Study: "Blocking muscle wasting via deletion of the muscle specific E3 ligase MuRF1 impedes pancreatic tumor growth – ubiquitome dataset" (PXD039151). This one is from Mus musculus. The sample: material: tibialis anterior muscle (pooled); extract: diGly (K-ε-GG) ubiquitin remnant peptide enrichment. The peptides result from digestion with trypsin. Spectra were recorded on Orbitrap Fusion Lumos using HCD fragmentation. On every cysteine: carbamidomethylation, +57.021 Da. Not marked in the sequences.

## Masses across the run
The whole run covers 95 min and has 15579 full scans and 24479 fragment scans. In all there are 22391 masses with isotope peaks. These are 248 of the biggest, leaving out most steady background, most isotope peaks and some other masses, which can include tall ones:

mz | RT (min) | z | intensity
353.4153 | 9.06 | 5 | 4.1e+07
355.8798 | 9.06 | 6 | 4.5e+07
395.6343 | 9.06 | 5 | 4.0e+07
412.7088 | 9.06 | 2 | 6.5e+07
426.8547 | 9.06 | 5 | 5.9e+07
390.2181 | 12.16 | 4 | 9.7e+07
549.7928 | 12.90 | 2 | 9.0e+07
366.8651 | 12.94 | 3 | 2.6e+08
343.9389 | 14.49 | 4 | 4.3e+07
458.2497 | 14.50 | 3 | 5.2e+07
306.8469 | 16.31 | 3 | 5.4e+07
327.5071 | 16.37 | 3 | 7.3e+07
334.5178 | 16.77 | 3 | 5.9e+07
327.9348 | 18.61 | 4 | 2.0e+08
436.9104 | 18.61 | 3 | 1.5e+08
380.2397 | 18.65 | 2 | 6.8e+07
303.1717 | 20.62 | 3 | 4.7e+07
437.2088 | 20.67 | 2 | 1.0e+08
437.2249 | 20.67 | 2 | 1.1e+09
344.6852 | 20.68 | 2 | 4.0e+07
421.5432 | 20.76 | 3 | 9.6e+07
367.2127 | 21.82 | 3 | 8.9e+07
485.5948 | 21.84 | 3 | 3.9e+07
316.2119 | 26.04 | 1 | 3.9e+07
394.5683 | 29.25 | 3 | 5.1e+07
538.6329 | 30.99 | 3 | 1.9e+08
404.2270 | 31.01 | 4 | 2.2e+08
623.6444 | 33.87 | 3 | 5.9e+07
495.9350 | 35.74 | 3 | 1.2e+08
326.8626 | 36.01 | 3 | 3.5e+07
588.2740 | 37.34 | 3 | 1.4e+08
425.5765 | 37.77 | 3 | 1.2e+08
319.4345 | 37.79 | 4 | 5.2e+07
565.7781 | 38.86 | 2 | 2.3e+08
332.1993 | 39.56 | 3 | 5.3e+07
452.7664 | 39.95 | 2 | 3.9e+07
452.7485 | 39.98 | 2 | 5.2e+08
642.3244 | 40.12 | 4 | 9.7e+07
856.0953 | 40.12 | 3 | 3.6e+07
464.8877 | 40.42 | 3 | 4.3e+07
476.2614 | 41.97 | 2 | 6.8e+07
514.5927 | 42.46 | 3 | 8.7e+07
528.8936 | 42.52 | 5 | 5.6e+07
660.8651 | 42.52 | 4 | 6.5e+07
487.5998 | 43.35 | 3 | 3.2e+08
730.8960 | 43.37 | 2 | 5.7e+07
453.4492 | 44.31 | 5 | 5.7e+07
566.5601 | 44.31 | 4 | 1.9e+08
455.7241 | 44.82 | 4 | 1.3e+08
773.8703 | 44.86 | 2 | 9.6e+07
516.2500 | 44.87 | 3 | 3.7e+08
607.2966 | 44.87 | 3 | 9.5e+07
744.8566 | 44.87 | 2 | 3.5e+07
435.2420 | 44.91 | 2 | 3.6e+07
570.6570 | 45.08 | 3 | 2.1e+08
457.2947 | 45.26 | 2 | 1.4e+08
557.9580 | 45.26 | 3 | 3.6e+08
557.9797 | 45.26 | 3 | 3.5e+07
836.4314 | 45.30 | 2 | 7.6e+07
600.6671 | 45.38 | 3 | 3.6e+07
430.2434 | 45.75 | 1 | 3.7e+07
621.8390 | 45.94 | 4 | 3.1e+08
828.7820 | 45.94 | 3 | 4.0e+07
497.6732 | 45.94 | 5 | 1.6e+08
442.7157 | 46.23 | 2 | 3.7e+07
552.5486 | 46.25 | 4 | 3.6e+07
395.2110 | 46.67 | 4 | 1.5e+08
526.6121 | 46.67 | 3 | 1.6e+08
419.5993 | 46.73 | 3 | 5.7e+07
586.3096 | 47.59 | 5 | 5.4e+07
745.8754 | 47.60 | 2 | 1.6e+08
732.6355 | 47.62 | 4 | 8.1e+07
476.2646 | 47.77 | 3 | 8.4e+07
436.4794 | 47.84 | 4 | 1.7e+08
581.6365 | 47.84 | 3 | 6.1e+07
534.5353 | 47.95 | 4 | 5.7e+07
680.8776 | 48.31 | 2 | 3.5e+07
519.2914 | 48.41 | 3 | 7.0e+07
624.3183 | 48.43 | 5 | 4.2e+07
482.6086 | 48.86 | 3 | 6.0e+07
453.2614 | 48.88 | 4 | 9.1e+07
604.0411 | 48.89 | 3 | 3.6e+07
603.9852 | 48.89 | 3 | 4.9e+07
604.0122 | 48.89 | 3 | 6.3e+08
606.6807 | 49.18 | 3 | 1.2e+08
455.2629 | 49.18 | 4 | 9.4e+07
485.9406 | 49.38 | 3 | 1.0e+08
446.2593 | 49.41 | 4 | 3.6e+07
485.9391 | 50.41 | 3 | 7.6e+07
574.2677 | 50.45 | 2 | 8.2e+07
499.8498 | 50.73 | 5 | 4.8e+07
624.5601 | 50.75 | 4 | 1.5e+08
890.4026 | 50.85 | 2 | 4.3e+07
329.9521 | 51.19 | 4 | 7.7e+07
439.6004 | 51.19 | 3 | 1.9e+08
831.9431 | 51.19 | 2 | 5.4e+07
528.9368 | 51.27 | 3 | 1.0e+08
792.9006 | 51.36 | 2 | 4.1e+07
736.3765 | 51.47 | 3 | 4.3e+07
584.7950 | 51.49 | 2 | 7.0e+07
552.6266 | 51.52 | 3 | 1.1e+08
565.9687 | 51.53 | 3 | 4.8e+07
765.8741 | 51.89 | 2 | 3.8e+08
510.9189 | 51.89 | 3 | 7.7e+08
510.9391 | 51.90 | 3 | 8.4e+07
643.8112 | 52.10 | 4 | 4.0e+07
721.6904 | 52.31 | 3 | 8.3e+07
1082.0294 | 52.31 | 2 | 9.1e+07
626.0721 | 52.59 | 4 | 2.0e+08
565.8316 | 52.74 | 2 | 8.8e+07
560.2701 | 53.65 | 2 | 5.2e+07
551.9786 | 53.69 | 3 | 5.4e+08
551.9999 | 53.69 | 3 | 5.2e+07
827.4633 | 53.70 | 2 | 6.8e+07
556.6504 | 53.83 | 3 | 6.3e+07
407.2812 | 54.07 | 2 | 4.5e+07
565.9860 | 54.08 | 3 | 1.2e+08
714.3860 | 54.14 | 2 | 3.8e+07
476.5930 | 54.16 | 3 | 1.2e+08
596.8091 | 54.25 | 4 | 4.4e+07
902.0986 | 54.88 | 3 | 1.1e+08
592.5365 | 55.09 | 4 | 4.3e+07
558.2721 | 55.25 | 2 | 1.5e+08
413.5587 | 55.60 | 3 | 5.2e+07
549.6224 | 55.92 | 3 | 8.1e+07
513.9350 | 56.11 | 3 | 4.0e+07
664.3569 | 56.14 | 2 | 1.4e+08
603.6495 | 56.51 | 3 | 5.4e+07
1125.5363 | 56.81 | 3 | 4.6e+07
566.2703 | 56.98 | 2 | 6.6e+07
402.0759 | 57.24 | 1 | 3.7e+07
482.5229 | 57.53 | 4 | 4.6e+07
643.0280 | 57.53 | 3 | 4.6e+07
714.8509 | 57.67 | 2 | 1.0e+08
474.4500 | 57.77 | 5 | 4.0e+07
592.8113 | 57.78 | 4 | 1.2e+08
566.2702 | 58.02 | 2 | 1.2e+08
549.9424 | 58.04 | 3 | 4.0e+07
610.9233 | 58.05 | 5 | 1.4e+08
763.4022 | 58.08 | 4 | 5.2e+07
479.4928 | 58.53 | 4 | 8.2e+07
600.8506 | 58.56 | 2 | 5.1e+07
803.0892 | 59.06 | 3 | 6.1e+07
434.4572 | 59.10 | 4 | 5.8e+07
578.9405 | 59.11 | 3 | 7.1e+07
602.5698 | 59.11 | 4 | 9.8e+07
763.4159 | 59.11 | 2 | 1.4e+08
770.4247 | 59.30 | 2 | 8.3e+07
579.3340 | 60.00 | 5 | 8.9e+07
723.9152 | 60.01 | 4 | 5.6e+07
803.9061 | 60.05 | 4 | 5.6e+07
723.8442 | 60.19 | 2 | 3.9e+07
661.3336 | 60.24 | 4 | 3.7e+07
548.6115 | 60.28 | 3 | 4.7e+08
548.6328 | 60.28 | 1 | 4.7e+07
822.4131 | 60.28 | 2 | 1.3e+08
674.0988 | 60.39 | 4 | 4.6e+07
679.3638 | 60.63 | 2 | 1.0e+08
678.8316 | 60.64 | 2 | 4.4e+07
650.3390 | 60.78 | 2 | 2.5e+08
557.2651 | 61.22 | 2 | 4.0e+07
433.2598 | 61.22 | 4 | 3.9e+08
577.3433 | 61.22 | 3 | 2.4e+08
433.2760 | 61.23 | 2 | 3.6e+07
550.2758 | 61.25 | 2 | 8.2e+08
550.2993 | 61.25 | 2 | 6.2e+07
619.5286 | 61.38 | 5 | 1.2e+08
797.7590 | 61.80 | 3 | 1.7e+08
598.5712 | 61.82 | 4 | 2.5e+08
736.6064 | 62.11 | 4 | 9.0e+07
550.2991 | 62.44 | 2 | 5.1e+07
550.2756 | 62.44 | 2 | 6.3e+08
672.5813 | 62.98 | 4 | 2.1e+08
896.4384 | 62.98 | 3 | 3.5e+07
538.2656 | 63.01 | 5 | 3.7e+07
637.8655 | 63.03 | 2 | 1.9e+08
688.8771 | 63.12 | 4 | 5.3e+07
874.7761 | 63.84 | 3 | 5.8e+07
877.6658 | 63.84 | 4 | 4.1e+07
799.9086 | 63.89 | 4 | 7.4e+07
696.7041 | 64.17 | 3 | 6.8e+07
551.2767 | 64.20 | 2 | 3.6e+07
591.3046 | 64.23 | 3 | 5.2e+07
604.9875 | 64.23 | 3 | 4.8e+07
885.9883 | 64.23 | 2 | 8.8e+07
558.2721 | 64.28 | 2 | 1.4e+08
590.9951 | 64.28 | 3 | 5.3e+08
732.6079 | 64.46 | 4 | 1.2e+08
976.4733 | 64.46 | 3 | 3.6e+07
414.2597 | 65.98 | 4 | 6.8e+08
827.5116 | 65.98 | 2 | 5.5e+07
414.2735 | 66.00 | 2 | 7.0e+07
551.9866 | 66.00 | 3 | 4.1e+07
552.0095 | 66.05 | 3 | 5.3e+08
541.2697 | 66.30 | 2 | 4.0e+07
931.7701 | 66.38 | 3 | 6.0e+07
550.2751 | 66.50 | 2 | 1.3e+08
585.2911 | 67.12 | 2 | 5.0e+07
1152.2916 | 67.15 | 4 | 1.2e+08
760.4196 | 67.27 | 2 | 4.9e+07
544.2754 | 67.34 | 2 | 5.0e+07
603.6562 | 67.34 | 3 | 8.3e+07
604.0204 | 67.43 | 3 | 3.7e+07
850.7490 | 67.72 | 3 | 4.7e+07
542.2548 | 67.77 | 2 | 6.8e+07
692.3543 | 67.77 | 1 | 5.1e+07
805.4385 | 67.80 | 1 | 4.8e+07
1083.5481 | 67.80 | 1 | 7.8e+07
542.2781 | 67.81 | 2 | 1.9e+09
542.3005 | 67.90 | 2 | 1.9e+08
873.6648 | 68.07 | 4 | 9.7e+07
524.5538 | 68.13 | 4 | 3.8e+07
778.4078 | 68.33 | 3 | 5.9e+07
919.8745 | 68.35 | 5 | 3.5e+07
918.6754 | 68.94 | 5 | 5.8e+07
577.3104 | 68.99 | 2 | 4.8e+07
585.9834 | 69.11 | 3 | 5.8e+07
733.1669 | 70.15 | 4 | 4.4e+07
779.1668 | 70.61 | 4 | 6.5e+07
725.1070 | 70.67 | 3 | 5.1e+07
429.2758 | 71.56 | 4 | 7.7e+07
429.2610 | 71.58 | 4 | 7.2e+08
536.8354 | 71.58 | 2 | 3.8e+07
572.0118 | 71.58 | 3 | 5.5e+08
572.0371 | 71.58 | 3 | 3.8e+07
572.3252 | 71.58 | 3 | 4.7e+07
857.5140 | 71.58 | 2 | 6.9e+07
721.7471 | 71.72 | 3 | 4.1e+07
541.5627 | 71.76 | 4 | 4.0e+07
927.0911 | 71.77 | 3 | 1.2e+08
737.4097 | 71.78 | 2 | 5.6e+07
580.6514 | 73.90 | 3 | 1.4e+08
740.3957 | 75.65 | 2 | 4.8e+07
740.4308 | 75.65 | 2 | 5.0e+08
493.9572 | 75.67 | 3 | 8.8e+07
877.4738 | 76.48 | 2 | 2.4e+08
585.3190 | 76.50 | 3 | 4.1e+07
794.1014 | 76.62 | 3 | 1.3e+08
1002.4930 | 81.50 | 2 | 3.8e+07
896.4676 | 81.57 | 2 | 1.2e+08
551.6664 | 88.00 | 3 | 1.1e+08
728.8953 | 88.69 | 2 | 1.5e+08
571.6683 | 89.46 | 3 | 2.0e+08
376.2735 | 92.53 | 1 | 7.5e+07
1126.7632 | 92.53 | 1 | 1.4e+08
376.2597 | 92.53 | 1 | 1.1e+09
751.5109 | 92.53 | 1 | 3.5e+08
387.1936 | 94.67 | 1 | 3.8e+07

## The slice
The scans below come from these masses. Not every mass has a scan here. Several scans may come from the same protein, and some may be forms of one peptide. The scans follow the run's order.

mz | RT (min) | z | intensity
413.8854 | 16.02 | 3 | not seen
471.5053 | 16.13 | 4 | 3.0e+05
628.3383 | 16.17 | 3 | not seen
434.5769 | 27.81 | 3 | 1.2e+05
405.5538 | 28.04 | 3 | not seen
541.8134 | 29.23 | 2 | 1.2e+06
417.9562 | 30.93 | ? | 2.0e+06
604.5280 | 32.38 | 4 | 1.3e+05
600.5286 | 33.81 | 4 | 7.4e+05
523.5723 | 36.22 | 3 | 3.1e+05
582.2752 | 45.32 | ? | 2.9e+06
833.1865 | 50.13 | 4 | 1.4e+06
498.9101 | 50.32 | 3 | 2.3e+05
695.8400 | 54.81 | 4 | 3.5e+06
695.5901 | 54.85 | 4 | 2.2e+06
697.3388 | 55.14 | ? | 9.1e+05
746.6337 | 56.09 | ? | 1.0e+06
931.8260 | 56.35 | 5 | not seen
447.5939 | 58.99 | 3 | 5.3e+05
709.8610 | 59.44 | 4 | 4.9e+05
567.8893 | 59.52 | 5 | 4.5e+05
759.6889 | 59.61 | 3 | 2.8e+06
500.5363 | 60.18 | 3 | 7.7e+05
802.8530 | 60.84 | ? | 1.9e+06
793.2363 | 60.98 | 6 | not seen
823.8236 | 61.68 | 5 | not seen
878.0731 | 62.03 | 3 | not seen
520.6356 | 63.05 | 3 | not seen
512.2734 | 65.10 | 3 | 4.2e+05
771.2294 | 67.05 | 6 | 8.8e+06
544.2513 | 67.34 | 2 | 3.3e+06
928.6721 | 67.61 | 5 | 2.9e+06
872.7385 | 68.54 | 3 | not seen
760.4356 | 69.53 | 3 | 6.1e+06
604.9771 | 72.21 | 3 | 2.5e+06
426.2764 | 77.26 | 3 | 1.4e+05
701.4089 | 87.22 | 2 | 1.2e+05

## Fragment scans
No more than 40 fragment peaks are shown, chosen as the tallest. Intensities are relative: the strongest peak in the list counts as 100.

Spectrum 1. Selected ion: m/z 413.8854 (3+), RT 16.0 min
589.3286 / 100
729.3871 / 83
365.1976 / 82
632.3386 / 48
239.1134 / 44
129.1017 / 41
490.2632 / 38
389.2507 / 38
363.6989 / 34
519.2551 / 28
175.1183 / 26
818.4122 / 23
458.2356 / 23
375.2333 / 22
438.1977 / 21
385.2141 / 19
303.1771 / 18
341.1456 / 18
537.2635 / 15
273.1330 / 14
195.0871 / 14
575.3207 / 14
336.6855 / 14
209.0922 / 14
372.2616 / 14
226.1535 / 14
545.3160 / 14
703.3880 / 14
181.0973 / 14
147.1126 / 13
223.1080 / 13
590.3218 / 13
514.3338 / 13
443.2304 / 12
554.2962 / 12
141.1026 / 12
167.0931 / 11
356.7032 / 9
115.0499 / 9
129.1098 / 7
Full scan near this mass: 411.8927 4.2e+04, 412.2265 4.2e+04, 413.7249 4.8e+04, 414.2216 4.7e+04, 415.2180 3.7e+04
Peak annotations: 175.1183 is y1 +R, 303.1771 is y2 +Q, 545.3160 is y3 +K(gg), 632.3386 is y4 +S, 703.3880 is y5 +A, 818.4122 is y6 +D, 458.2356 is y7^2 +P, 537.2635 is b5, 209.0922 is b2-17, 519.2551 is b5-18
Hits:
1. QPVPDASK(gg)QR - 0.99

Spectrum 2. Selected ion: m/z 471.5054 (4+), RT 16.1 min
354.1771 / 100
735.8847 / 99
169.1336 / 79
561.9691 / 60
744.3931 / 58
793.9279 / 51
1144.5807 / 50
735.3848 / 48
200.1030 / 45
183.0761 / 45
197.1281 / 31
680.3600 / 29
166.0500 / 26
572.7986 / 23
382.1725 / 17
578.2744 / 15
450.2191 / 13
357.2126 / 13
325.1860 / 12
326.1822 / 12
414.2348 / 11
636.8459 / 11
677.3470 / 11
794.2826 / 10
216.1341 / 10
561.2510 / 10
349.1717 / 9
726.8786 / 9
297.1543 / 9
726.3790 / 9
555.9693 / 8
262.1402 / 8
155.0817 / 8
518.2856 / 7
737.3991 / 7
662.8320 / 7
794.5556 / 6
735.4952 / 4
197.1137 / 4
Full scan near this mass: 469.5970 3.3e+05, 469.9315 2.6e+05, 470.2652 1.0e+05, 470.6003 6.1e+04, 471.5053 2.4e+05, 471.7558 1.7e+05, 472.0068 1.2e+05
Peak annotations: 262.1402 is y2 +DK, 349.1717 is y3 +S, 450.2191 is y4 +T, 578.2744 is y5 +Q, 677.3470 is y6 +V, 1144.5807 is y9 +PQK(gg), 572.7986 is y9^2, 636.8459 is y10^2 +K, 680.3600 is y11^2 +S, 744.3931 is y12^2 +Q, 793.9279 is y13^2 +V, 561.9691 is y14^3 +P, 200.1030 is b2 +AQ, 297.1543 is b3 +P, 561.2510 is y5-17, 735.3848 is y12-18^2, 735.8847 is y12-17^2, 183.0761 is b2-17, 169.1336 is int. PV-28, 197.1281 is int. PV, 216.1341 is int. SK, 325.1860 is int. QPV
Hits:
1. AQPVQSKPQK(gg)VQTSDK - 0.95
2. AQPVQSK(gg)PQKVQTSDK - 0.05
The doubt is over which residue is modified.

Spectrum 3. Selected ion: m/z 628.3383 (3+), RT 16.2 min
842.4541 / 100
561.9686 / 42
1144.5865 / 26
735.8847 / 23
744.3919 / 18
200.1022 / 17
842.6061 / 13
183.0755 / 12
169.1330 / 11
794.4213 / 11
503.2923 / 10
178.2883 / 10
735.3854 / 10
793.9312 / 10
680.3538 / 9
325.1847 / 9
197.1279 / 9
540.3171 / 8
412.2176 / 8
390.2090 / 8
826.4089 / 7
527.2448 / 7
Same neutral mass as scan 2, at another charge and at about the same time. Shared peaks include scan 2's b2, y9, y11^2, y12^2, y13^2 and y14^3.
Peak annotations: 1144.5865 is y9, 680.3538 is y11^2 +SK, 744.3919 is y12^2 +Q, 793.9312 is y13^2 +V, 842.4541 is y14^2 +P, 561.9686 is y14^3, 200.1022 is b2 +AQ, 735.3854 is y12-18^2, 735.8847 is y12-17^2, 183.0755 is b2-17, 169.1330 is int. PV-28, 197.1279 is int. PV, 325.1847 is int. QPV, 412.2176 is int. PVQS
Hits:
1. AQPVQSKPQK(gg)VQTSDK - 0.75
2. AQPVQSKPQKVQTSDK(gg) - 0.10
The doubt is over which residue is modified.

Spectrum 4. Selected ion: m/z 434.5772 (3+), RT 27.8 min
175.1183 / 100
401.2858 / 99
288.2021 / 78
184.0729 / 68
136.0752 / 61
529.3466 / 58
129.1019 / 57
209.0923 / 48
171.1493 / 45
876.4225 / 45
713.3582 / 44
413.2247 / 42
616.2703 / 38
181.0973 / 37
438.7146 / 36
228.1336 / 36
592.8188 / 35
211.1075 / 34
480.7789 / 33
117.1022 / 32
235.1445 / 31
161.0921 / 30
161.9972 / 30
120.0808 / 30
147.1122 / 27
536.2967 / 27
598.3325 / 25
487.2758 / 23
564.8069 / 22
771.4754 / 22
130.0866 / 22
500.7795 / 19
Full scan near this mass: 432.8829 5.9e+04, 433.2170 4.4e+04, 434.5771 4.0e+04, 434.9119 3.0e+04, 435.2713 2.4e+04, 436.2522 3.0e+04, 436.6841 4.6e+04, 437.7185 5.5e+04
Peak annotations: 175.1183 is y1 +R, 288.2021 is y2 +L, 401.2858 is y3 +L, 529.3466 is y4 +Q, 771.4754 is y5 +K(gg), 487.2758 is y7^2 +SD, 228.1336 is b2 +VQ, 592.8188 is y9-18^2, 211.1075 is b2-17
Hits:
1. VQTSDK(gg)QLLR - 0.99

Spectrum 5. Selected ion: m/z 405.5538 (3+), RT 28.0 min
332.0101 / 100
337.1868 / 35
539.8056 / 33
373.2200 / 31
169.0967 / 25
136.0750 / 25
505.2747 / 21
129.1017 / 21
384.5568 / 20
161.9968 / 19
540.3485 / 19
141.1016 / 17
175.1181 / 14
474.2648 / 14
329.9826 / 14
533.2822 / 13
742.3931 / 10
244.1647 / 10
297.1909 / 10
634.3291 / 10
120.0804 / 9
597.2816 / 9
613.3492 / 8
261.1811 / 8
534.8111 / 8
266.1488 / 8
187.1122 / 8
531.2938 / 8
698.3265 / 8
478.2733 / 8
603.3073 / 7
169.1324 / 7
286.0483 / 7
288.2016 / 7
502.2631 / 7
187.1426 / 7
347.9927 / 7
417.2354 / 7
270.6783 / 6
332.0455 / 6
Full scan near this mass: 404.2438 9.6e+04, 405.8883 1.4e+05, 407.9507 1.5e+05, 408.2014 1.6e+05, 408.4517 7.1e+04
Peak annotations: 169.0967 is b2 +PA, 266.1488 is b3 +P, 337.1868 is b4 +A, 531.2938 is b6 +PP, 141.1016 is a2, 136.0750 is Y immonium
Hits:
1. PAPAPPLYSSLT picked at isotope +1 - 0.60

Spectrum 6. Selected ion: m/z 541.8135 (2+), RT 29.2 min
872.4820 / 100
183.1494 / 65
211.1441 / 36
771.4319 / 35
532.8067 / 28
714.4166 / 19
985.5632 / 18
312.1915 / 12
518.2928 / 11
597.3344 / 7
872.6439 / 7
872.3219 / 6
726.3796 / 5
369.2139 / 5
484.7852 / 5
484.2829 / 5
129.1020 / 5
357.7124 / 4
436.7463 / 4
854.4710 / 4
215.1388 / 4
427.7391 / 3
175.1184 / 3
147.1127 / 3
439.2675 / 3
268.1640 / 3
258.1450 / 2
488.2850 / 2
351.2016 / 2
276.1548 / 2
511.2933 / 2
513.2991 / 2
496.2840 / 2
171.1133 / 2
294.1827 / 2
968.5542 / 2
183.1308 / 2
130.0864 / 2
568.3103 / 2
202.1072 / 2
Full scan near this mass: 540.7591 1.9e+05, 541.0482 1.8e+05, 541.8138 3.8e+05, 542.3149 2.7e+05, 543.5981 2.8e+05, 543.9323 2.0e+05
Peak annotations: 147.1127 is y1 +K, 276.1548 is y2 +E, 518.2928 is y3 +K(gg), 872.4820 is y6 +KEP, 436.7463 is y6^2, 211.1441 is b2 +IP, 129.1020 is y1-18, 130.0864 is y1-17, 258.1450 is y2-18, 597.3344 is y4-18, 726.3796 is y5-18, 854.4710 is y6-18, 427.7391 is y6-18^2, 183.1494 is a2, 532.8067 is p-18^2
Hits:
1. IPKEPK(gg)EK - 0.85
2. PIKEPK(gg)EK - 0.10
Two adjacent residues could be the other way round.

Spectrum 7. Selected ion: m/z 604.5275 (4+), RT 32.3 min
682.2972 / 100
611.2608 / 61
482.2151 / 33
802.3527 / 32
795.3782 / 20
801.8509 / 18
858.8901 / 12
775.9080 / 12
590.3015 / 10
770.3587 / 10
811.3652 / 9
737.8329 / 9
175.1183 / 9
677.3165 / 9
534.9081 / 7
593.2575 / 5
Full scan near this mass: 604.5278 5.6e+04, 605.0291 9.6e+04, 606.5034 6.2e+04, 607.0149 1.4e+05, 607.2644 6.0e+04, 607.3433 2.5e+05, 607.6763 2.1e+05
Peak annotations: 175.1183 is y1 +R, 482.2151 is y3 +CF, 611.2608 is y4 +E, 682.2972 is y5 +A, 795.3782 is y6 +L, 593.2575 is y4-18, 737.8329 is b12-17^2, 801.8509 is b13-18^2, 802.3527 is b13-17^2, 858.8901 is b14-17^2
Hits:
1. QM(ox)KEDAKGK(gg)SEEELAECFR - 0.30
2. QM(ox)K(gg)EDAKGKSEEELAECFR - 0.30
3. QM(ox)KEDAK(gg)GKSEEELAECFR - 0.30
The doubt is over which residue is modified.

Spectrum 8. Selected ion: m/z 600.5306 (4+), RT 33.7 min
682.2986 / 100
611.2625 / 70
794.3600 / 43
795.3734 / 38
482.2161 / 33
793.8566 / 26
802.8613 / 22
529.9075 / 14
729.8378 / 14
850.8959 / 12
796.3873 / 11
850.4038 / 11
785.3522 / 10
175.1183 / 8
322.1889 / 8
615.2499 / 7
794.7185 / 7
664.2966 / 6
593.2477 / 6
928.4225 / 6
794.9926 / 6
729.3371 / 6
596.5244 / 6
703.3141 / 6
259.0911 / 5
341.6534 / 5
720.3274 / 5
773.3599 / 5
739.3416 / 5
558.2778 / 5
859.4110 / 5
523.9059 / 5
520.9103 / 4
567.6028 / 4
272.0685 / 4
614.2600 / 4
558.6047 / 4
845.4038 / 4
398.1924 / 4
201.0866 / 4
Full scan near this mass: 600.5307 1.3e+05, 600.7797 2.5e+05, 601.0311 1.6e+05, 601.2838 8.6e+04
Peak annotations: 175.1183 is y1 +R, 322.1889 is y2 +F, 482.2161 is y3 +C, 611.2625 is y4 +E, 682.2986 is y5 +A, 341.6534 is y5^2, 795.3734 is y6 +L, 398.1924 is y6^2, 703.3141 is b6, 802.8613 is b13^2, 859.4110 is b14^2 +L, 593.2477 is y4-18, 664.2966 is y5-18, 614.2600 is b5-18, 615.2499 is b5-17, 928.4225 is b7-17, 729.3371 is b12-18^2, 729.8378 is b12-17^2, 793.8566 is b13-18^2, 794.3600 is b13-17^2, 850.4038 is b14-18^2, 850.8959 is b14-17^2, 201.0866 is int. AE, 259.0911 is int. EE
Hits:
1. QMKEDAK(gg)GKSEEELAECFR - 0.55
2. QMKEDAKGK(gg)SEEELAECFR - 0.30
The doubt is over which residue is modified.

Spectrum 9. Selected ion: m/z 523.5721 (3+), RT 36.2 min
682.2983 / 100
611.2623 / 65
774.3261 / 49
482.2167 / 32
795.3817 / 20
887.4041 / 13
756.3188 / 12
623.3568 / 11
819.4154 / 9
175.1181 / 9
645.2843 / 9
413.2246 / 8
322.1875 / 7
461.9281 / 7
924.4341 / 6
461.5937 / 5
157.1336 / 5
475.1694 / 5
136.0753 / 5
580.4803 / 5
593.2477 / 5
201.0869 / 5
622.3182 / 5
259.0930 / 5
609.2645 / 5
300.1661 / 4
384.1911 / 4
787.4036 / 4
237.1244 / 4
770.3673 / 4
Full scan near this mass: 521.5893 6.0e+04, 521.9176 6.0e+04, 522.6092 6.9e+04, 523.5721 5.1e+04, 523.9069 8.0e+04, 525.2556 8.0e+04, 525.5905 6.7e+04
Peak annotations: 175.1181 is y1 +R, 322.1875 is y2 +F, 482.2167 is y3 +C, 611.2623 is y4 +E, 682.2983 is y5 +A, 795.3817 is y6 +L, 924.4341 is y7 +E, 300.1661 is b2 +GK(gg), 645.2843 is b5 +SEE, 774.3261 is b6 +E, 887.4041 is b7 +L, 593.2477 is y4-18, 756.3188 is b6-18, 201.0869 is int. AE, 259.0930 is int. EE, 475.1694 is int. SEEE
Hits:
1. GK(gg)SEEELAECFR - 0.99

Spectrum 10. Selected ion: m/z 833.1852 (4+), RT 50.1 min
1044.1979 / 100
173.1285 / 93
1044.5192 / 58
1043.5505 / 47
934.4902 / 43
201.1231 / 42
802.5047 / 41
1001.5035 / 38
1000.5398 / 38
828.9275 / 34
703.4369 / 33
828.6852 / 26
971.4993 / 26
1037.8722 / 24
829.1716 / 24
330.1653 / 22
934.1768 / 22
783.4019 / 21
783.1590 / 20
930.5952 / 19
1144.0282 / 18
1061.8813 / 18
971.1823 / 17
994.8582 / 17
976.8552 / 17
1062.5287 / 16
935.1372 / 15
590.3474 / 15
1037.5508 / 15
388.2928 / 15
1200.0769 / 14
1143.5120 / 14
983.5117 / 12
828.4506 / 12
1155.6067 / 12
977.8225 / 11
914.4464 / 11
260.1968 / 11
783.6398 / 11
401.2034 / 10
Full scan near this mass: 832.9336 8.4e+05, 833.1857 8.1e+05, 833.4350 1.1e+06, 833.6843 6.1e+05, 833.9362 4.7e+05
Peak annotations: no assignments
Hits: unassigned

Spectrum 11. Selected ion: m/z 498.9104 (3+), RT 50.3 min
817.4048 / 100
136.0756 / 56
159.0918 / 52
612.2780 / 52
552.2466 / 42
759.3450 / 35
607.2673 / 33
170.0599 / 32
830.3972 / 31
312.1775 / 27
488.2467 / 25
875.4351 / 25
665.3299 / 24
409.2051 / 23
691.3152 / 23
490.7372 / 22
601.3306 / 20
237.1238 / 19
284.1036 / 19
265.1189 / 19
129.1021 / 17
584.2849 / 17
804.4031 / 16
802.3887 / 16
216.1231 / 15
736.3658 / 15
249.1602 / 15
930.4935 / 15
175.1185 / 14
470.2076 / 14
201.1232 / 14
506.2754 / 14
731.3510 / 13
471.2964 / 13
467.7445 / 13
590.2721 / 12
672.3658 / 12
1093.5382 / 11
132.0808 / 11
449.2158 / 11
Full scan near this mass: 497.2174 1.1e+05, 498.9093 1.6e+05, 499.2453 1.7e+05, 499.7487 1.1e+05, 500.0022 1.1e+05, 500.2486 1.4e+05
Peak annotations: 470.2076 is y3 +YCK, 607.2673 is y4 +H, 817.4048 is y6 +PL, 409.2051 is y6^2, 930.4935 is y7 +I, 129.1021 is y1-18, 284.1036 is b2-17, 136.0756 is Y immonium, 159.0918 is W immonium
Hits:
1. WNTYIPLHYCK - 0.95
Likely co-fragmented peptide: VEVRPMM(ox)YVALTYDHR (4+, m/z 499.75): 175.1185 is y1, 312.1775 is y2, 590.2721 is y4, 691.3152 is y5, 804.4031 is y6, 875.4351 is y7

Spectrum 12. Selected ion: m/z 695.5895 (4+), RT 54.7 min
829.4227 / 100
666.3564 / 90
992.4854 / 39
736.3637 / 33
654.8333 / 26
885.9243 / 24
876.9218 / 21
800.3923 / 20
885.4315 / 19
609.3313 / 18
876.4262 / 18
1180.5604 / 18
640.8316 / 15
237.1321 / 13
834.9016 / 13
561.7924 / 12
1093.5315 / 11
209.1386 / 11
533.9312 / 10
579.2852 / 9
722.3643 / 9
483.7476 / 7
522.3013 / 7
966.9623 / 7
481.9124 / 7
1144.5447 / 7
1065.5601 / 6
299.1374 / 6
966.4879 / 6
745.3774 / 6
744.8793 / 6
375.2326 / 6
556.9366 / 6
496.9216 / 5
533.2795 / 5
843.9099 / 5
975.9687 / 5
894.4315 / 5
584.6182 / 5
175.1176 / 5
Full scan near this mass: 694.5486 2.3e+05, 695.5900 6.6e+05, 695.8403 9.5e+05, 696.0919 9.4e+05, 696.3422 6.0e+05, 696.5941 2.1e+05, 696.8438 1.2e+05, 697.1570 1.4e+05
Peak annotations: 175.1176 is y1 +R, 375.2326 is y3 +VT, 522.3013 is y4 +F, 609.3313 is y5 +S, 666.3564 is y6 +G, 992.4854 is y8 +YY, 1093.5315 is y9 +T, 1180.5604 is y10 +S, 237.1321 is b2 +HV, 579.2852 is b5 +NID, 829.4227 is b7 +HL, 966.4879 is b8 +H, 483.7476 is b8^2, 1065.5601 is b9 +V, 533.2795 is b9^2, 561.7924 is b10^2 +G, 654.8333 is b11^2 +W, 736.3637 is b12^2 +Y, 800.3923 is b13^2 +Q, 533.9312 is b13^3, 843.9099 is b14^2 +S, 894.4315 is b15^2 +T, 975.9687 is b16^2 +Y, 834.9016 is b14-18^2, 885.4315 is b15-18^2, 885.9243 is b15-17^2, 966.9623 is b16-18^2, 209.1386 is a2
Hits:
1. HVNIDHLHVGWYQSTYYGSFVTR - 0.99

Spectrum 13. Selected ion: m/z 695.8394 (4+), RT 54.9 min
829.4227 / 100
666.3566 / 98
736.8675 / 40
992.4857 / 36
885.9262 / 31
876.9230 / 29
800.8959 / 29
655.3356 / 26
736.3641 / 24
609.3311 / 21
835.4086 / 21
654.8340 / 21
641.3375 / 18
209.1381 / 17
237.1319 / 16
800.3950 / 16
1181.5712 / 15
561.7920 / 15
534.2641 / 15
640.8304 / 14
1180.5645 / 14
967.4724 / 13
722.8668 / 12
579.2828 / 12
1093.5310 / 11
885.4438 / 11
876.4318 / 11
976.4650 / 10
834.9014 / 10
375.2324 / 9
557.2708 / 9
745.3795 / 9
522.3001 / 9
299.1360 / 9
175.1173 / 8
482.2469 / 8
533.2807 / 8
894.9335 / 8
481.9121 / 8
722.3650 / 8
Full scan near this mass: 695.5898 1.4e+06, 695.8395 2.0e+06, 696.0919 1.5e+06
Peak annotations: 175.1173 is y1 +R, 375.2324 is y3 +VT, 522.3001 is y4 +F, 609.3311 is y5 +S, 666.3566 is y6 +G, 992.4857 is y8 +YY, 1093.5310 is y9 +T, 1180.5645 is y10 +S, 237.1319 is b2 +HV, 579.2828 is b5 +NID, 829.4227 is b7 +HL, 533.2807 is b9^2 +HV, 561.7920 is b10^2 +G, 654.8340 is b11^2 +W, 736.3641 is b12^2 +Y, 800.3950 is b13^2 +Q, 835.4086 is b21^3, 834.9014 is b14-18^2, 885.4438 is b15-18^2, 885.9262 is b15-17^2, 209.1381 is a2, 655.3356 is b11^2+i, 736.8675 is b12^2+i, 800.8959 is b13^2+i, 1181.5712 is y10+i
Hits:
1. HVNIDHLHVGWYQSTYYGSFVTR picked at isotope +1 - 0.90

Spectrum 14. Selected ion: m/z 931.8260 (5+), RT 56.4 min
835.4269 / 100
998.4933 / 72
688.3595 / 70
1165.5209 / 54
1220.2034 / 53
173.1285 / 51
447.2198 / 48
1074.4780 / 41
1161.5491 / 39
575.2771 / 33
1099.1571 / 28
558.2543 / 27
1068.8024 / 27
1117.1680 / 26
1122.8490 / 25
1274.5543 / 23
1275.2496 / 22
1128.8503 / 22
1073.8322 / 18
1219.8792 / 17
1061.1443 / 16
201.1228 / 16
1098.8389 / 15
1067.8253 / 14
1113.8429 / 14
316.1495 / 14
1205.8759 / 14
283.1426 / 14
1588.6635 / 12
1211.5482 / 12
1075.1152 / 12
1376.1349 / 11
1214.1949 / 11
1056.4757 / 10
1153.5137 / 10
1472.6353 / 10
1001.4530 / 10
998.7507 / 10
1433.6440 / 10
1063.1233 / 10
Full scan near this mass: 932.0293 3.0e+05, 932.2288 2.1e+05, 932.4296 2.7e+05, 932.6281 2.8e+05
Peak annotations: 447.2198 is y4, 575.2771 is y5 +Q, 688.3595 is y6 +L, 835.4269 is y7 +F, 998.4933 is y8 +Y, 1161.5491 is y9 +Y, 201.1228 is b2 +SL, 316.1495 is b3 +D, 1472.6353 is b12, 1122.8490 is b28^3, 1165.5209 is b29^3 +Q, 1219.8792 is b30^3 +Y, 558.2543 is y5-17, 173.1285 is a2, 1220.2034 is b30^3+i
Hits:
1. SLDWENPTEREDDSDKYCKLHLQQSGSFQYYFLQGNEK - 0.90

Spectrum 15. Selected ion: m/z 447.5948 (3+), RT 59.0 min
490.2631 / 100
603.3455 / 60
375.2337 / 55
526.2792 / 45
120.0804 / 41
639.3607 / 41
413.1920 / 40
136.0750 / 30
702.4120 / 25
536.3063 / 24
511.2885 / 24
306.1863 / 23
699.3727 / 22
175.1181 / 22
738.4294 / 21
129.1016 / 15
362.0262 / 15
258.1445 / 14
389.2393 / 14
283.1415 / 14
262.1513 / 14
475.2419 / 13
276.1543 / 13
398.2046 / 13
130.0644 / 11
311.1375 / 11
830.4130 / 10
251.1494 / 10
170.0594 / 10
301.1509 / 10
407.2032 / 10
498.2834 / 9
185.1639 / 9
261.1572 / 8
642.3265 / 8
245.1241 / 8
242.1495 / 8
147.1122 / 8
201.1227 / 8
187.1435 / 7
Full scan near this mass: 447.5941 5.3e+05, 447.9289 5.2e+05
Peak annotations: 175.1181 is y1 +R, 262.1513 is y2 +S, 375.2337 is y3 +L, 490.2631 is y4 +D, 603.3455 is y5 +L, 702.4120 is y6 +V, 413.1920 is b3 +FQH, 526.2792 is b4 +L, 639.3607 is b5 +I, 738.4294 is b6 +V, 245.1241 is y2-17, 498.2834 is a4, 201.1227 is int. LS, 251.1494 is int. HL, 120.0804 is F immonium
Hits:
1. FQHLIVLDLSR - 0.99

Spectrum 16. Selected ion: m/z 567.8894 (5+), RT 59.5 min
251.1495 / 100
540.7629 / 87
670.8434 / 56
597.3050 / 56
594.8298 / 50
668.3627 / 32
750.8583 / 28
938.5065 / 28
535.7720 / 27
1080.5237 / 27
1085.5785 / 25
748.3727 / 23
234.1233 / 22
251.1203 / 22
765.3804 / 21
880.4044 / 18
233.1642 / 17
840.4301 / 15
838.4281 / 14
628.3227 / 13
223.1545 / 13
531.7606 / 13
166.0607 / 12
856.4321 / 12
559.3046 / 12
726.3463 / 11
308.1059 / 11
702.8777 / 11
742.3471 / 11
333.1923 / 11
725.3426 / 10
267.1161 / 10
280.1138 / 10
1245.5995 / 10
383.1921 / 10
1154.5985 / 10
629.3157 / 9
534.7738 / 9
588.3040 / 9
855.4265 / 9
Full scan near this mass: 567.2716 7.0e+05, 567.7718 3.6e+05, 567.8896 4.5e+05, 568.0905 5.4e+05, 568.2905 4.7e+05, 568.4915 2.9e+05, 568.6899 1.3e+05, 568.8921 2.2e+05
Peak annotations: 333.1923 is y2 +WK, 628.3227 is y5 +GHT, 765.3804 is y6 +H, 383.1921 is y6^2, 880.4044 is y7 +D, 1080.5237 is y9 +SL, 540.7629 is y9^2, 597.3050 is y10^2 +I, 670.8434 is y11^2 +F, 750.8583 is y12^2 +C, 251.1495 is b2 +LH, 559.3046 is b10^2, 594.8298 is b11^2 +A, 668.3627 is b12^2 +F, 748.3727 is b13^2 +C, 531.7606 is y9-18^2, 588.3040 is y10-18^2, 742.3471 is y12-17^2, 223.1545 is a2, 308.1059 is int. FC
Hits:
1. LHPAQKPTPFAFCFISLDHGHTWK - 0.90

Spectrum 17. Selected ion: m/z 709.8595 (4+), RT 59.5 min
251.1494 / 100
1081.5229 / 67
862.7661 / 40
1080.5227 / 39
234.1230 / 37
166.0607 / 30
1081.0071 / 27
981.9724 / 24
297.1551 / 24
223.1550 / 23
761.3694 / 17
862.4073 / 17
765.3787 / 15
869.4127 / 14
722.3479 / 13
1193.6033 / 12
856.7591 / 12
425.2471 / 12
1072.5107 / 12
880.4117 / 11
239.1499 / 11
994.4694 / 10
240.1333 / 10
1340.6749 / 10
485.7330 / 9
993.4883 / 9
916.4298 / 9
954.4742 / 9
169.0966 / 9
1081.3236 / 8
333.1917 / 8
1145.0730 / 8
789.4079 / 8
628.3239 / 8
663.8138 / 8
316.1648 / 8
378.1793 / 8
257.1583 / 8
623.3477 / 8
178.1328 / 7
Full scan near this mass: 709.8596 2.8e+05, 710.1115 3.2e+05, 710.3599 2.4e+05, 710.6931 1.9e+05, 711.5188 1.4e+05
Peak annotations: 333.1917 is y2 +WK, 628.3239 is y5 +GHT, 765.3787 is y6 +H, 880.4117 is y7 +D, 993.4883 is y8 +L, 1080.5227 is y9 +S, 1193.6033 is y10 +I, 1340.6749 is y11 +F, 981.9724 is y16^2, 1081.0071 is y18^2 +PT, 1145.0730 is y19^2 +K, 251.1494 is b2 +LH, 316.1648 is y2-17, 862.4073 is y7-18, 1072.5107 is y18-17^2, 223.1550 is a2, 169.0966 is int. PA, 257.1583 is int. QK, 297.1551 is int. PAQ, 425.2471 is int. PAQK, 623.3477 is int. PAQKPT, 1081.5229 is y9+i
Hits:
1. LHPAQKPTPFAFCFISLDHGHTWK picked at isotope +1 - 0.98

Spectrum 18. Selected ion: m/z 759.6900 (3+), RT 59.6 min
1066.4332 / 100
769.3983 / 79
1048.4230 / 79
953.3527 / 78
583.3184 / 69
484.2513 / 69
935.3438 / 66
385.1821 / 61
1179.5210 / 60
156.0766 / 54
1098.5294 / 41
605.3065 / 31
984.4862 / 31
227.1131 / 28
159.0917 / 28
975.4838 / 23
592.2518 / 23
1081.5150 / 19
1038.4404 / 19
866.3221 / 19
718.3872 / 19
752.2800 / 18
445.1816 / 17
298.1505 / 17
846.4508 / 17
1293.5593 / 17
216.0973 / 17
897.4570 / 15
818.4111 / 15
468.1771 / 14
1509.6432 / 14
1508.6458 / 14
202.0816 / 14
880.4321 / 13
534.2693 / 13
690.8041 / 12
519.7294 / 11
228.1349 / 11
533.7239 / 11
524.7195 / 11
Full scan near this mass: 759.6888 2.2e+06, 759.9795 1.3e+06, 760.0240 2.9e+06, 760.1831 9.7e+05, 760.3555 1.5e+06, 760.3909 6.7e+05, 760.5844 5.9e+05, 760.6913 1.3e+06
Peak annotations: no assignments
Hits: none found

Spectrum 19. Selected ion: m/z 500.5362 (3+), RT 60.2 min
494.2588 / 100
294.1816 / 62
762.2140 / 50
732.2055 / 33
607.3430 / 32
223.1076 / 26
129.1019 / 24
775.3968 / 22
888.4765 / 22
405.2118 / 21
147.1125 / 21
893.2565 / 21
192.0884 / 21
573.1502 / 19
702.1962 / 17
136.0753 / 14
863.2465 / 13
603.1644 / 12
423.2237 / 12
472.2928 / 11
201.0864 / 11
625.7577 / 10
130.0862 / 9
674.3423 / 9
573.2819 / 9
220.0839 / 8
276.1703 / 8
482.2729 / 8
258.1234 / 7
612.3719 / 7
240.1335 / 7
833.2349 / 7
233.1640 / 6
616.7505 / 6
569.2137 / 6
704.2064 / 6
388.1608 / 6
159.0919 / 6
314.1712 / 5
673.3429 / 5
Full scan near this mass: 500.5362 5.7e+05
Peak annotations: 147.1125 is y1 +K, 294.1816 is y2 +F, 423.2237 is y3 +E, 494.2588 is y4 +A, 607.3430 is y5 +I, 762.2140 is b6, 893.2565 is b7 +M, 129.1019 is y1-18, 130.0862 is y1-17, 276.1703 is y2-18, 405.2118 is y3-18, 223.1076 is a2, 201.0864 is int. AE, 314.1712 is int. IAE, 136.0753 is Y immonium
Hits:
1. SYLSEEMIAEFK with an iron(III) ion in place of three protons (+52.911 Da); the site is not settled - 0.90

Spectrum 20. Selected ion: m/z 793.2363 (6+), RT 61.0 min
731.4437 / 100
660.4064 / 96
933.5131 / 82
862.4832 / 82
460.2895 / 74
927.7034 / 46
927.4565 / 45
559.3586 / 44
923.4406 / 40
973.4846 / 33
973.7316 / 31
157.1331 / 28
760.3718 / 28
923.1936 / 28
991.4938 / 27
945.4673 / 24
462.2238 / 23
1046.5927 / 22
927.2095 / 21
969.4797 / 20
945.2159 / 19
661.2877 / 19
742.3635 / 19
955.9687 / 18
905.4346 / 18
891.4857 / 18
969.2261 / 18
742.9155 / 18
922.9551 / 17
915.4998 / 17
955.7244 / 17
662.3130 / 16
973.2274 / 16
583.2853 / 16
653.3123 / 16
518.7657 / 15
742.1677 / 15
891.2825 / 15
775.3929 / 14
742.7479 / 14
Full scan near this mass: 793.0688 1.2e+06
Peak annotations: no assignments
Hits: no reliable match

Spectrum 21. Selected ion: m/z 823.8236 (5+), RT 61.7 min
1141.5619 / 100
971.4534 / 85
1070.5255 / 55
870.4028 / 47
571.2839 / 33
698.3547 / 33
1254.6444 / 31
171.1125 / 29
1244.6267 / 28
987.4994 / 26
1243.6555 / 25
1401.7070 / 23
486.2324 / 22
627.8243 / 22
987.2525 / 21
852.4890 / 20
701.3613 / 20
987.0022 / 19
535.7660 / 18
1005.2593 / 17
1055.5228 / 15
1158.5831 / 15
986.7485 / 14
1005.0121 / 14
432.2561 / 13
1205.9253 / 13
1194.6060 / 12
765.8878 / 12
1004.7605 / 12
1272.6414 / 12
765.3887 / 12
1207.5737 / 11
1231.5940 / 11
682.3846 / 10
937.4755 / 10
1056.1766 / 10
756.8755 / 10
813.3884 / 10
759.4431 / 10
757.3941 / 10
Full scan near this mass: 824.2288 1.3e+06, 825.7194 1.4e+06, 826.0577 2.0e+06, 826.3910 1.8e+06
Peak annotations: 432.2561 is y4, 698.3547 is y6 +HE, 813.3884 is y7 +D, 870.4028 is y8 +G, 971.4534 is y9 +T, 486.2324 is y9^2, 1070.5255 is y10 +V, 535.7660 is y10^2, 1141.5619 is y11 +A, 571.2839 is y11^2, 1254.6444 is y12 +I, 627.8243 is y12^2, 1401.7070 is y13 +F, 701.3613 is y13^2, 765.3887 is y14^2 +Q, 1231.5940 is y22^2, 1055.5228 is y28^3, 171.1125 is b2 +VA, 852.4890 is b8, 756.8755 is y14-17^2, 765.8878 is y14^2+i
Hits:
1. VASLKPQQVSIQFQVHYTTN(deam)TDVQFIAVTGDHESLGR - 0.25
2. VASLKPQQVSIQFQVHYTTNTDVQ(deam)FIAVTGDHESLGR - 0.20
3. VASLKPQQVSIQFQ(deam)VHYTTNTDVQFIAVTGDHESLGR - 0.10
4. VASLKPQQVSIQ(deam)FQVHYTTNTDVQFIAVTGDHESLGR - 0.10
The doubt is over which residue is modified.

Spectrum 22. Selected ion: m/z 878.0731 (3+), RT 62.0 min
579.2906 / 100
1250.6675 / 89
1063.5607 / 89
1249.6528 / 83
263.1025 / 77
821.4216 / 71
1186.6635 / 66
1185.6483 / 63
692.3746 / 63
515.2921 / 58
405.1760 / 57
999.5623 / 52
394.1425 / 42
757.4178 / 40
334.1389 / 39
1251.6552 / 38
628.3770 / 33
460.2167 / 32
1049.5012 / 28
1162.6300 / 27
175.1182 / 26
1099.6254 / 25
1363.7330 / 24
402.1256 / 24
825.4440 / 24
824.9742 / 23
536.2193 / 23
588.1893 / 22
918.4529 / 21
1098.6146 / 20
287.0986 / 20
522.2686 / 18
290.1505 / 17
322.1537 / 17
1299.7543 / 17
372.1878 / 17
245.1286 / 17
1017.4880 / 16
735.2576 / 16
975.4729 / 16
Peak annotations: 175.1182 is y1 +R, 322.1537 is y2 +M(ox), 522.2686 is y4 +TV, 579.2906 is y5 +G, 692.3746 is y6 +L, 821.4216 is y7 +E, 1063.5607 is y8 +K(gg), 1162.6300 is y9 +V, 1249.6528 is y10 +S, 975.4729 is y18^2, 290.1505 is b3 +AAF, 405.1760 is b4 +D, 536.2193 is b5 +M, 515.2921 is y5-64, 628.3770 is y6-64, 757.4178 is y7-64, 999.5623 is y8-64, 1185.6483 is y10-64, 287.0986 is int. DGGG, 334.1389 is int. AFD, 394.1425 is int. FDM
Hits:
1. AAFDMFDADGGGDISVK(gg)ELGTVM(ox)R - 0.99

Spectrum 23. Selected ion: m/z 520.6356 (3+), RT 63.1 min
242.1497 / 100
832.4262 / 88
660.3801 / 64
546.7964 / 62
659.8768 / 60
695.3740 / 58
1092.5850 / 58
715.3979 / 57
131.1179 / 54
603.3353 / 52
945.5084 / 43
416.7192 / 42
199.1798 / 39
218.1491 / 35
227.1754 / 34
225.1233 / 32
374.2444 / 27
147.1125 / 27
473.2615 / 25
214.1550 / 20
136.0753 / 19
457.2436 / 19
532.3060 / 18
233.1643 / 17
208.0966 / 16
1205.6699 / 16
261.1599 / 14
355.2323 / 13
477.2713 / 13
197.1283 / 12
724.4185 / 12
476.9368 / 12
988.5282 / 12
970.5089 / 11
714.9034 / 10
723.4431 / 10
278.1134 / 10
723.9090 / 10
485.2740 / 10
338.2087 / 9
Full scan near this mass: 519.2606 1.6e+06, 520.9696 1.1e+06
Peak annotations: 147.1125 is y1 +K, 218.1491 is y2 +A, 532.3060 is y5 +NSI, 695.3740 is y6 +Y, 832.4262 is y7 +H, 416.7192 is y7^2, 945.5084 is y8 +L, 473.2615 is y8^2, 1092.5850 is y9 +F, 546.7964 is y9^2, 1205.6699 is y10 +I, 603.3353 is y10^2, 659.8768 is y11^2 +I, 723.9090 is y12^2 +Q, 242.1497 is b2 +LQ, 355.2323 is b3 +I, 714.9034 is y12-18^2, 715.3979 is y12-17^2, 225.1233 is b2-17, 338.2087 is b3-17, 214.1550 is a2, 199.1798 is int. II-28, 227.1754 is int. II, 233.1643 is int. IF-28, 261.1599 is int. IF, 278.1134 is int. YN, 374.2444 is int. IIF, 136.0753 is Y immonium, 660.3801 is y11^2+i
Hits:
1. LQIIFLHYNSIAK - 0.99

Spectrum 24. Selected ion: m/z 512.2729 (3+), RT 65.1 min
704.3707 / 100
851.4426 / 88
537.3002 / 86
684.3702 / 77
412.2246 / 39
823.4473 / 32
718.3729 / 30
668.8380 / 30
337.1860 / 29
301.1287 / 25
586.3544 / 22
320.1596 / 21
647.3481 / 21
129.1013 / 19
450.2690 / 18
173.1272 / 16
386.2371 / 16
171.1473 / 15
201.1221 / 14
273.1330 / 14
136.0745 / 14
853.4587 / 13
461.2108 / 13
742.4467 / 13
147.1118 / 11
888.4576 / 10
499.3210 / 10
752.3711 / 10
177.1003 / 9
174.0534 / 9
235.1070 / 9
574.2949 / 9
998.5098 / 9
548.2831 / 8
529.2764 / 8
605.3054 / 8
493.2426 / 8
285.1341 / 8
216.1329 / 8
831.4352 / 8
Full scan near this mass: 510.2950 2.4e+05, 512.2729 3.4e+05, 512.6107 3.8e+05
Peak annotations: 147.1118 is y1 +K, 337.1860 is y2 +W(kyn), 450.2690 is y3 +L, 537.3002 is y4 +S, 684.3702 is y5 +F, 831.4352 is y6 +F, 888.4576 is y7 +G, 668.8380 is y10^2 +RYE, 718.3729 is y11^2 +V, 647.3481 is b5, 704.3707 is b6 +G, 851.4426 is b7 +F, 998.5098 is b8 +F, 129.1013 is y1-18, 320.1596 is y2-17, 171.1473 is a2, 823.4473 is a7, 173.1272 is int. SL-28, 201.1221 is int. SL, 235.1070 is int. FS, 548.2831 is int. VRYE, 136.0745 is Y immonium
Hits:
1. VVRYEGFFSLW(kyn)K - 0.90

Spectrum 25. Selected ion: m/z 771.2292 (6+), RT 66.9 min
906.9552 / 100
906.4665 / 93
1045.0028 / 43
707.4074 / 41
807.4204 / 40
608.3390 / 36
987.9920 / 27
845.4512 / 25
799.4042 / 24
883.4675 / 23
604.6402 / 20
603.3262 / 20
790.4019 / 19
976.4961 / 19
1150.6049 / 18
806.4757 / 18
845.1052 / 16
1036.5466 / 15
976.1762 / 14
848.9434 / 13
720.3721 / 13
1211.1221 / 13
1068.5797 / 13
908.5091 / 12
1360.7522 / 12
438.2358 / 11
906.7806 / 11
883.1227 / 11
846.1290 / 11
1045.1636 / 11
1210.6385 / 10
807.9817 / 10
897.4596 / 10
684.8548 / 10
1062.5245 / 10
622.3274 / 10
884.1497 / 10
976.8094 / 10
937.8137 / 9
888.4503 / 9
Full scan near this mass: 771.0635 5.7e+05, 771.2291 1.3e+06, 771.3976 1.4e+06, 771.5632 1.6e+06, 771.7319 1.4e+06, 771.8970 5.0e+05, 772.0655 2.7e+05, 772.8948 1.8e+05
Peak annotations: 438.2358 is y3 +YQK, 608.3390 is y5 +GL, 707.4074 is y6 +V, 806.4757 is y7 +V, 1036.5466 is y9 +ET, 1150.6049 is y10 +N, 1360.7522 is y12 +PL
Hits:
1. QEAHFSLVHYAGTVDYNIMGWLEK(gg)NKDPLNETVVGLYQK picked at isotope +1 - 0.25
2. QEAHFSLVHYAGTVDYNIMGWLEKNK(gg)DPLNETVVGLYQK picked at isotope +1 - 0.25
The doubt is over which residue is modified.

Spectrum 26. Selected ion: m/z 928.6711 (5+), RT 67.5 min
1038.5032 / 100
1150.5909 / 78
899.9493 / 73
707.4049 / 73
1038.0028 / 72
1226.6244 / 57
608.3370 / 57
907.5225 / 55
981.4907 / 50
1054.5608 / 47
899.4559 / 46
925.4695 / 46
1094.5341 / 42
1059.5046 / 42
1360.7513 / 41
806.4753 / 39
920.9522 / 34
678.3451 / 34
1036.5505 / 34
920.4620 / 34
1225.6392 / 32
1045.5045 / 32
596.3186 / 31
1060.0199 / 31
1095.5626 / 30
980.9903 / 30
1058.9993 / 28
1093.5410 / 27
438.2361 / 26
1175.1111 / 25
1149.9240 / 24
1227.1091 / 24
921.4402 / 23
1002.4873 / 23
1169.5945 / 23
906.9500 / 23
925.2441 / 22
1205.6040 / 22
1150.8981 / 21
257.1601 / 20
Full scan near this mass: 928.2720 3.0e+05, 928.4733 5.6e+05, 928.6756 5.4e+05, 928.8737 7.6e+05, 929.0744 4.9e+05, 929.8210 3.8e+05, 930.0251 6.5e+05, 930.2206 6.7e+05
Peak annotations: 438.2361 is y3 +YQK, 608.3370 is y5 +GL, 707.4049 is y6 +V, 806.4753 is y7 +V, 907.5225 is y8 +T, 1036.5505 is y9 +E, 1150.5909 is y10 +N, 1360.7513 is y12 +PL, 257.1601 is y2-18
Hits:
1. QEAHFSLVHYAGTVDYNIM(ox)GWLEKNK(gg)DPLNETVVGLYQK picked at isotope +2 - 0.25
2. QEAHFSLVHYAGTVDYNIM(ox)GWLEK(gg)NKDPLNETVVGLYQK picked at isotope +2 - 0.25
The doubt is over which residue is modified.

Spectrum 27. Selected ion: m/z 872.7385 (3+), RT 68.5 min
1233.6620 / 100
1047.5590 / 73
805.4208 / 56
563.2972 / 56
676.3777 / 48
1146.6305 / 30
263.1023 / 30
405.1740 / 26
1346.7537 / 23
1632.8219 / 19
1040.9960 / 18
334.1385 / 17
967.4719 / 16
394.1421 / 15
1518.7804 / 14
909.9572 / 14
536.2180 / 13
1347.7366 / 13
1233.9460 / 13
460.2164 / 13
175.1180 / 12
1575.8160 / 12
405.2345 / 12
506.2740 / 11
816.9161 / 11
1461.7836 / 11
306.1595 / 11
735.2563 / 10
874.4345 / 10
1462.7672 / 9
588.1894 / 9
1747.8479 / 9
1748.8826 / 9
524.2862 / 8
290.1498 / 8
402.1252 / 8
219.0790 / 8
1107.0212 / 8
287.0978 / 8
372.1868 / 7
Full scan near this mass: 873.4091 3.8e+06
Compared with scan 22, the neutral mass is about 16.00 Da lighter. Recurring here: that scan's b3, b4, b5 and y1. Shifted by that mass: scan 22's y4 to 506.2740, y5 to 563.2972, y6 to 676.3777, y7 to 805.4208, y8 to 1047.5590.
Peak annotations: 175.1180 is y1 +R, 306.1595 is y2 +M, 405.2345 is y3 +V, 506.2740 is y4 +T, 563.2972 is y5 +G, 676.3777 is y6 +L, 805.4208 is y7 +E, 1047.5590 is y8 +K(gg), 524.2862 is y8^2, 1146.6305 is y9 +V, 1233.6620 is y10 +S, 1346.7537 is y11 +I, 1461.7836 is y12 +D, 1518.7804 is y13 +G, 1575.8160 is y14 +G, 1632.8219 is y15 +G, 816.9161 is y15^2, 1747.8479 is y16 +D, 874.4345 is y16^2, 909.9572 is y17^2 +A, 967.4719 is y18^2 +D, 1040.9960 is y19^2 +F, 290.1498 is b3 +AAF, 405.1740 is b4 +D, 536.2180 is b5 +M, 263.1023 is int. FD, 287.0978 is int. DGGG, 334.1385 is int. AFD, 372.1868 is int. K(gg)E, 394.1421 is int. FDM
Hits:
1. AAFDMFDADGGGDISVK(gg)ELGTVMR - 0.99

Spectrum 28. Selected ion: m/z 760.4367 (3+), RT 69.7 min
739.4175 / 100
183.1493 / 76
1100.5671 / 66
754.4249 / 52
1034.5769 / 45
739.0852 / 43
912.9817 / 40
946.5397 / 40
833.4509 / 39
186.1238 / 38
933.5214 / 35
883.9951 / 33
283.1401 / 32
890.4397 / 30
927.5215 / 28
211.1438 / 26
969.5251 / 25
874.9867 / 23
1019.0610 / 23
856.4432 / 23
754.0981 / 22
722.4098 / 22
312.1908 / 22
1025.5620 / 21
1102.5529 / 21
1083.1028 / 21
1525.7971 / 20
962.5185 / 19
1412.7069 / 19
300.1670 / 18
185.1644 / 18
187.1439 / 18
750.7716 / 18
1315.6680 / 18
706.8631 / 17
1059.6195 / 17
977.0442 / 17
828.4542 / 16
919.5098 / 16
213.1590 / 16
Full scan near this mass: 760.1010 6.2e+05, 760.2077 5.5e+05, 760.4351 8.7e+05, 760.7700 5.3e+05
Peak annotations: no assignments
Hits: no reliable match

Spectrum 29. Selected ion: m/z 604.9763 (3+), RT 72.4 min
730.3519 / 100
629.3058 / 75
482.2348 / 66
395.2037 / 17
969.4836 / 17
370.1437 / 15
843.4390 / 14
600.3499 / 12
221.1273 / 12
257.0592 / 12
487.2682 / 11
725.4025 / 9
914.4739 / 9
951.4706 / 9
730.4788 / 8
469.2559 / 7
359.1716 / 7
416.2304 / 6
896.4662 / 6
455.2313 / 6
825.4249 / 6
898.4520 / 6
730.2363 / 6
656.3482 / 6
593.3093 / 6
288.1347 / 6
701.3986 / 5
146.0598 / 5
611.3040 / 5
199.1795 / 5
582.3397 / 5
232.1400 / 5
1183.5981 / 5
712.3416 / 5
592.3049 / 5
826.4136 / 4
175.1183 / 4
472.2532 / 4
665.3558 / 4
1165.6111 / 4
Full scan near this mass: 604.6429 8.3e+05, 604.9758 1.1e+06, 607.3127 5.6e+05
Peak annotations: no assignments
Hits: no confident match

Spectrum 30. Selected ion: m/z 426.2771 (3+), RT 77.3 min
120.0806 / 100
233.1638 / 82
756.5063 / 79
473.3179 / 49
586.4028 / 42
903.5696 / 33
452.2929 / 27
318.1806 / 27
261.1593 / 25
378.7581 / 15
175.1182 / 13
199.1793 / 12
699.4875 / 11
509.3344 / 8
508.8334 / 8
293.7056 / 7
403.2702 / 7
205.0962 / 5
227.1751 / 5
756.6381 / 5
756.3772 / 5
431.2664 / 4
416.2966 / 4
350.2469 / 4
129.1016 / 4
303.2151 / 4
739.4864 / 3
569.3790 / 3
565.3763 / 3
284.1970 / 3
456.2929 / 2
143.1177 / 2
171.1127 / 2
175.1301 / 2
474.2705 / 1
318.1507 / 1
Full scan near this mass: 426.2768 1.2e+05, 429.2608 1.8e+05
Peak annotations: 175.1182 is y1 +R, 303.2151 is y2 +K, 416.2966 is y3 +L, 473.3179 is y4 +G, 586.4028 is y5 +I, 293.7056 is y5^2, 699.4875 is y6 +L, 350.2469 is y6^2, 756.5063 is y7 +G, 378.7581 is y7^2, 903.5696 is y8 +F, 452.2929 is y8^2, 508.8334 is y9^2 +L, 565.3763 is y10^2 +L, 261.1593 is b2 +FL, 456.2929 is y4-17, 569.3790 is y5-17, 739.4864 is y7-17, 233.1638 is a2, 143.1177 is int. GL-28, 171.1127 is int. GL, 199.1793 is int. LL-28, 205.0962 is int. FG, 227.1751 is int. LL, 284.1970 is int. GLI, 318.1806 is int. LFG, 431.2664 is int. LLFG, 120.0806 is F immonium, 509.3344 is y9^2+i
Hits:
1. FLLFGLIGLKR - 0.99

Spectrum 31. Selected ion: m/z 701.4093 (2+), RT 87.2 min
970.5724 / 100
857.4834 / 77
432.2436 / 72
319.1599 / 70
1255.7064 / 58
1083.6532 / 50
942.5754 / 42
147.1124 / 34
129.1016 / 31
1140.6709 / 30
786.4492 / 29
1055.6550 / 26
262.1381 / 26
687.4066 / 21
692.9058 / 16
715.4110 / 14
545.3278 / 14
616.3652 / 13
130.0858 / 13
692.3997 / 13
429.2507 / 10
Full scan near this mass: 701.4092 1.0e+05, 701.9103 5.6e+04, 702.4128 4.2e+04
Peak annotations: no assignments
Hits: unassigned

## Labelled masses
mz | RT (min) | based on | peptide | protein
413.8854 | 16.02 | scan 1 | QPVPDASK(gg)QR | Pdlim7 (or a close relative)
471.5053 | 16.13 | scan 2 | AQPVQSKPQK(gg)VQTSDK (site uncertain) | Pdlim7
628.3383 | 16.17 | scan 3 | AQPVQSKPQK(gg)VQTSDK (site uncertain) | Pdlim7
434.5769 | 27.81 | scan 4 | VQTSDK(gg)QLLR | Pdlim7
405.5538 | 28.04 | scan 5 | PAPAPPLYSSLT picked at isotope +1 (uncertain) | -
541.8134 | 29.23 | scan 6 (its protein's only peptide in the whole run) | IPKEPK(gg)EK | Chd7 (rests on one peptide)
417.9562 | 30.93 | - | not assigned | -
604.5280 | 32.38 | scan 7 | QM(ox)KEDAKGK(gg)SEEELAECFR (site uncertain) | Tnnc2
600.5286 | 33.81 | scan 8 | QMKEDAK(gg)GKSEEELAECFR (site uncertain) | Tnnc2
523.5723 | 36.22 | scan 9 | GK(gg)SEEELAECFR | Tnnc2
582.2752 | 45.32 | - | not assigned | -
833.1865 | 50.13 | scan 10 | not assigned | -
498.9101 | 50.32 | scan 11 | WNTYIPLHYCK | Stbd1
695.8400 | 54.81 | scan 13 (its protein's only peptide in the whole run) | HVNIDHLHVGWYQSTYYGSFVTR picked at isotope +1 | Eif3h (rests on one peptide)
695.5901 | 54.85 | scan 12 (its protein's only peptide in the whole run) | HVNIDHLHVGWYQSTYYGSFVTR | Eif3h (rests on one peptide)
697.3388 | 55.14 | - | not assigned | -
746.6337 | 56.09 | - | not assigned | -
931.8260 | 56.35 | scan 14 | SLDWENPTEREDDSDKYCKLHLQQSGSFQYYFLQGNEK | Agl
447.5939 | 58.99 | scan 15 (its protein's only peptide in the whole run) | FQHLIVLDLSR | Lrrc39 (rests on one peptide)
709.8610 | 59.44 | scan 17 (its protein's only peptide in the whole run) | LHPAQKPTPFAFCFISLDHGHTWK picked at isotope +1 | Neu2 (rests on one peptide)
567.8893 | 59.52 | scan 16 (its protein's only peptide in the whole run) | LHPAQKPTPFAFCFISLDHGHTWK | Neu2 (rests on one peptide)
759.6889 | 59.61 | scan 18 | not assigned | -
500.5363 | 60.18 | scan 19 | SYLSEEMIAEFK and an iron(III) ion in place of three protons (+52.911 Da), position not fixed by the fragments | Tnnc2
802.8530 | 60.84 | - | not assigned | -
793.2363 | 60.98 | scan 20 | not assigned | -
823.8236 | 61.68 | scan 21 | VASLKPQQVSIQFQVHYTTN(deam)TDVQFIAVTGDHESLGR (only a guess) | Stbd1, if the peptide is right
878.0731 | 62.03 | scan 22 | AAFDMFDADGGGDISVK(gg)ELGTVM(ox)R | Tnnc2
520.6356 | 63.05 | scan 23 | LQIIFLHYNSIAK | Aspn
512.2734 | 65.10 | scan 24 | VVRYEGFFSLW(kyn)K | Slc25a11
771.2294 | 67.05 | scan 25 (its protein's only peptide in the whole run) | QEAHFSLVHYAGTVDYNIMGWLEK(gg)NKDPLNETVVGLYQK picked at isotope +1 (only a guess) | Myh6, if the peptide is right (rests on one peptide)
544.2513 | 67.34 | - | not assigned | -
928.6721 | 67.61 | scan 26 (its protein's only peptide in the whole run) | QEAHFSLVHYAGTVDYNIM(ox)GWLEKNK(gg)DPLNETVVGLYQK picked at isotope +2 (only a guess) | Myh6, if the peptide is right (rests on one peptide)
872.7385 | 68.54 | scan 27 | AAFDMFDADGGGDISVK(gg)ELGTVMR | Tnnc2
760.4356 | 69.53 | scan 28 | not assigned | -
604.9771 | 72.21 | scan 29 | not assigned | -
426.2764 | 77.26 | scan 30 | FLLFGLIGLKR | Tnxb
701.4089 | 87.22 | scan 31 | not assigned | -

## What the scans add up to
- Scans 1, 2, 3 and 4: 3 peptides of Isoform 2 of PDZ and LIM domain protein 7 (Pdlim7, Q3TJD7-2). These scans cover residues 84-113 of its 188 residues. 1 of the peptides could also come from a close relative.
- Scans 7, 8, 9, 19, 22 and 27: 4 peptides of Troponin C, skeletal muscle (Tnnc2, P20801). These scans cover residues 10-45 and 83-101 of its 160 residues.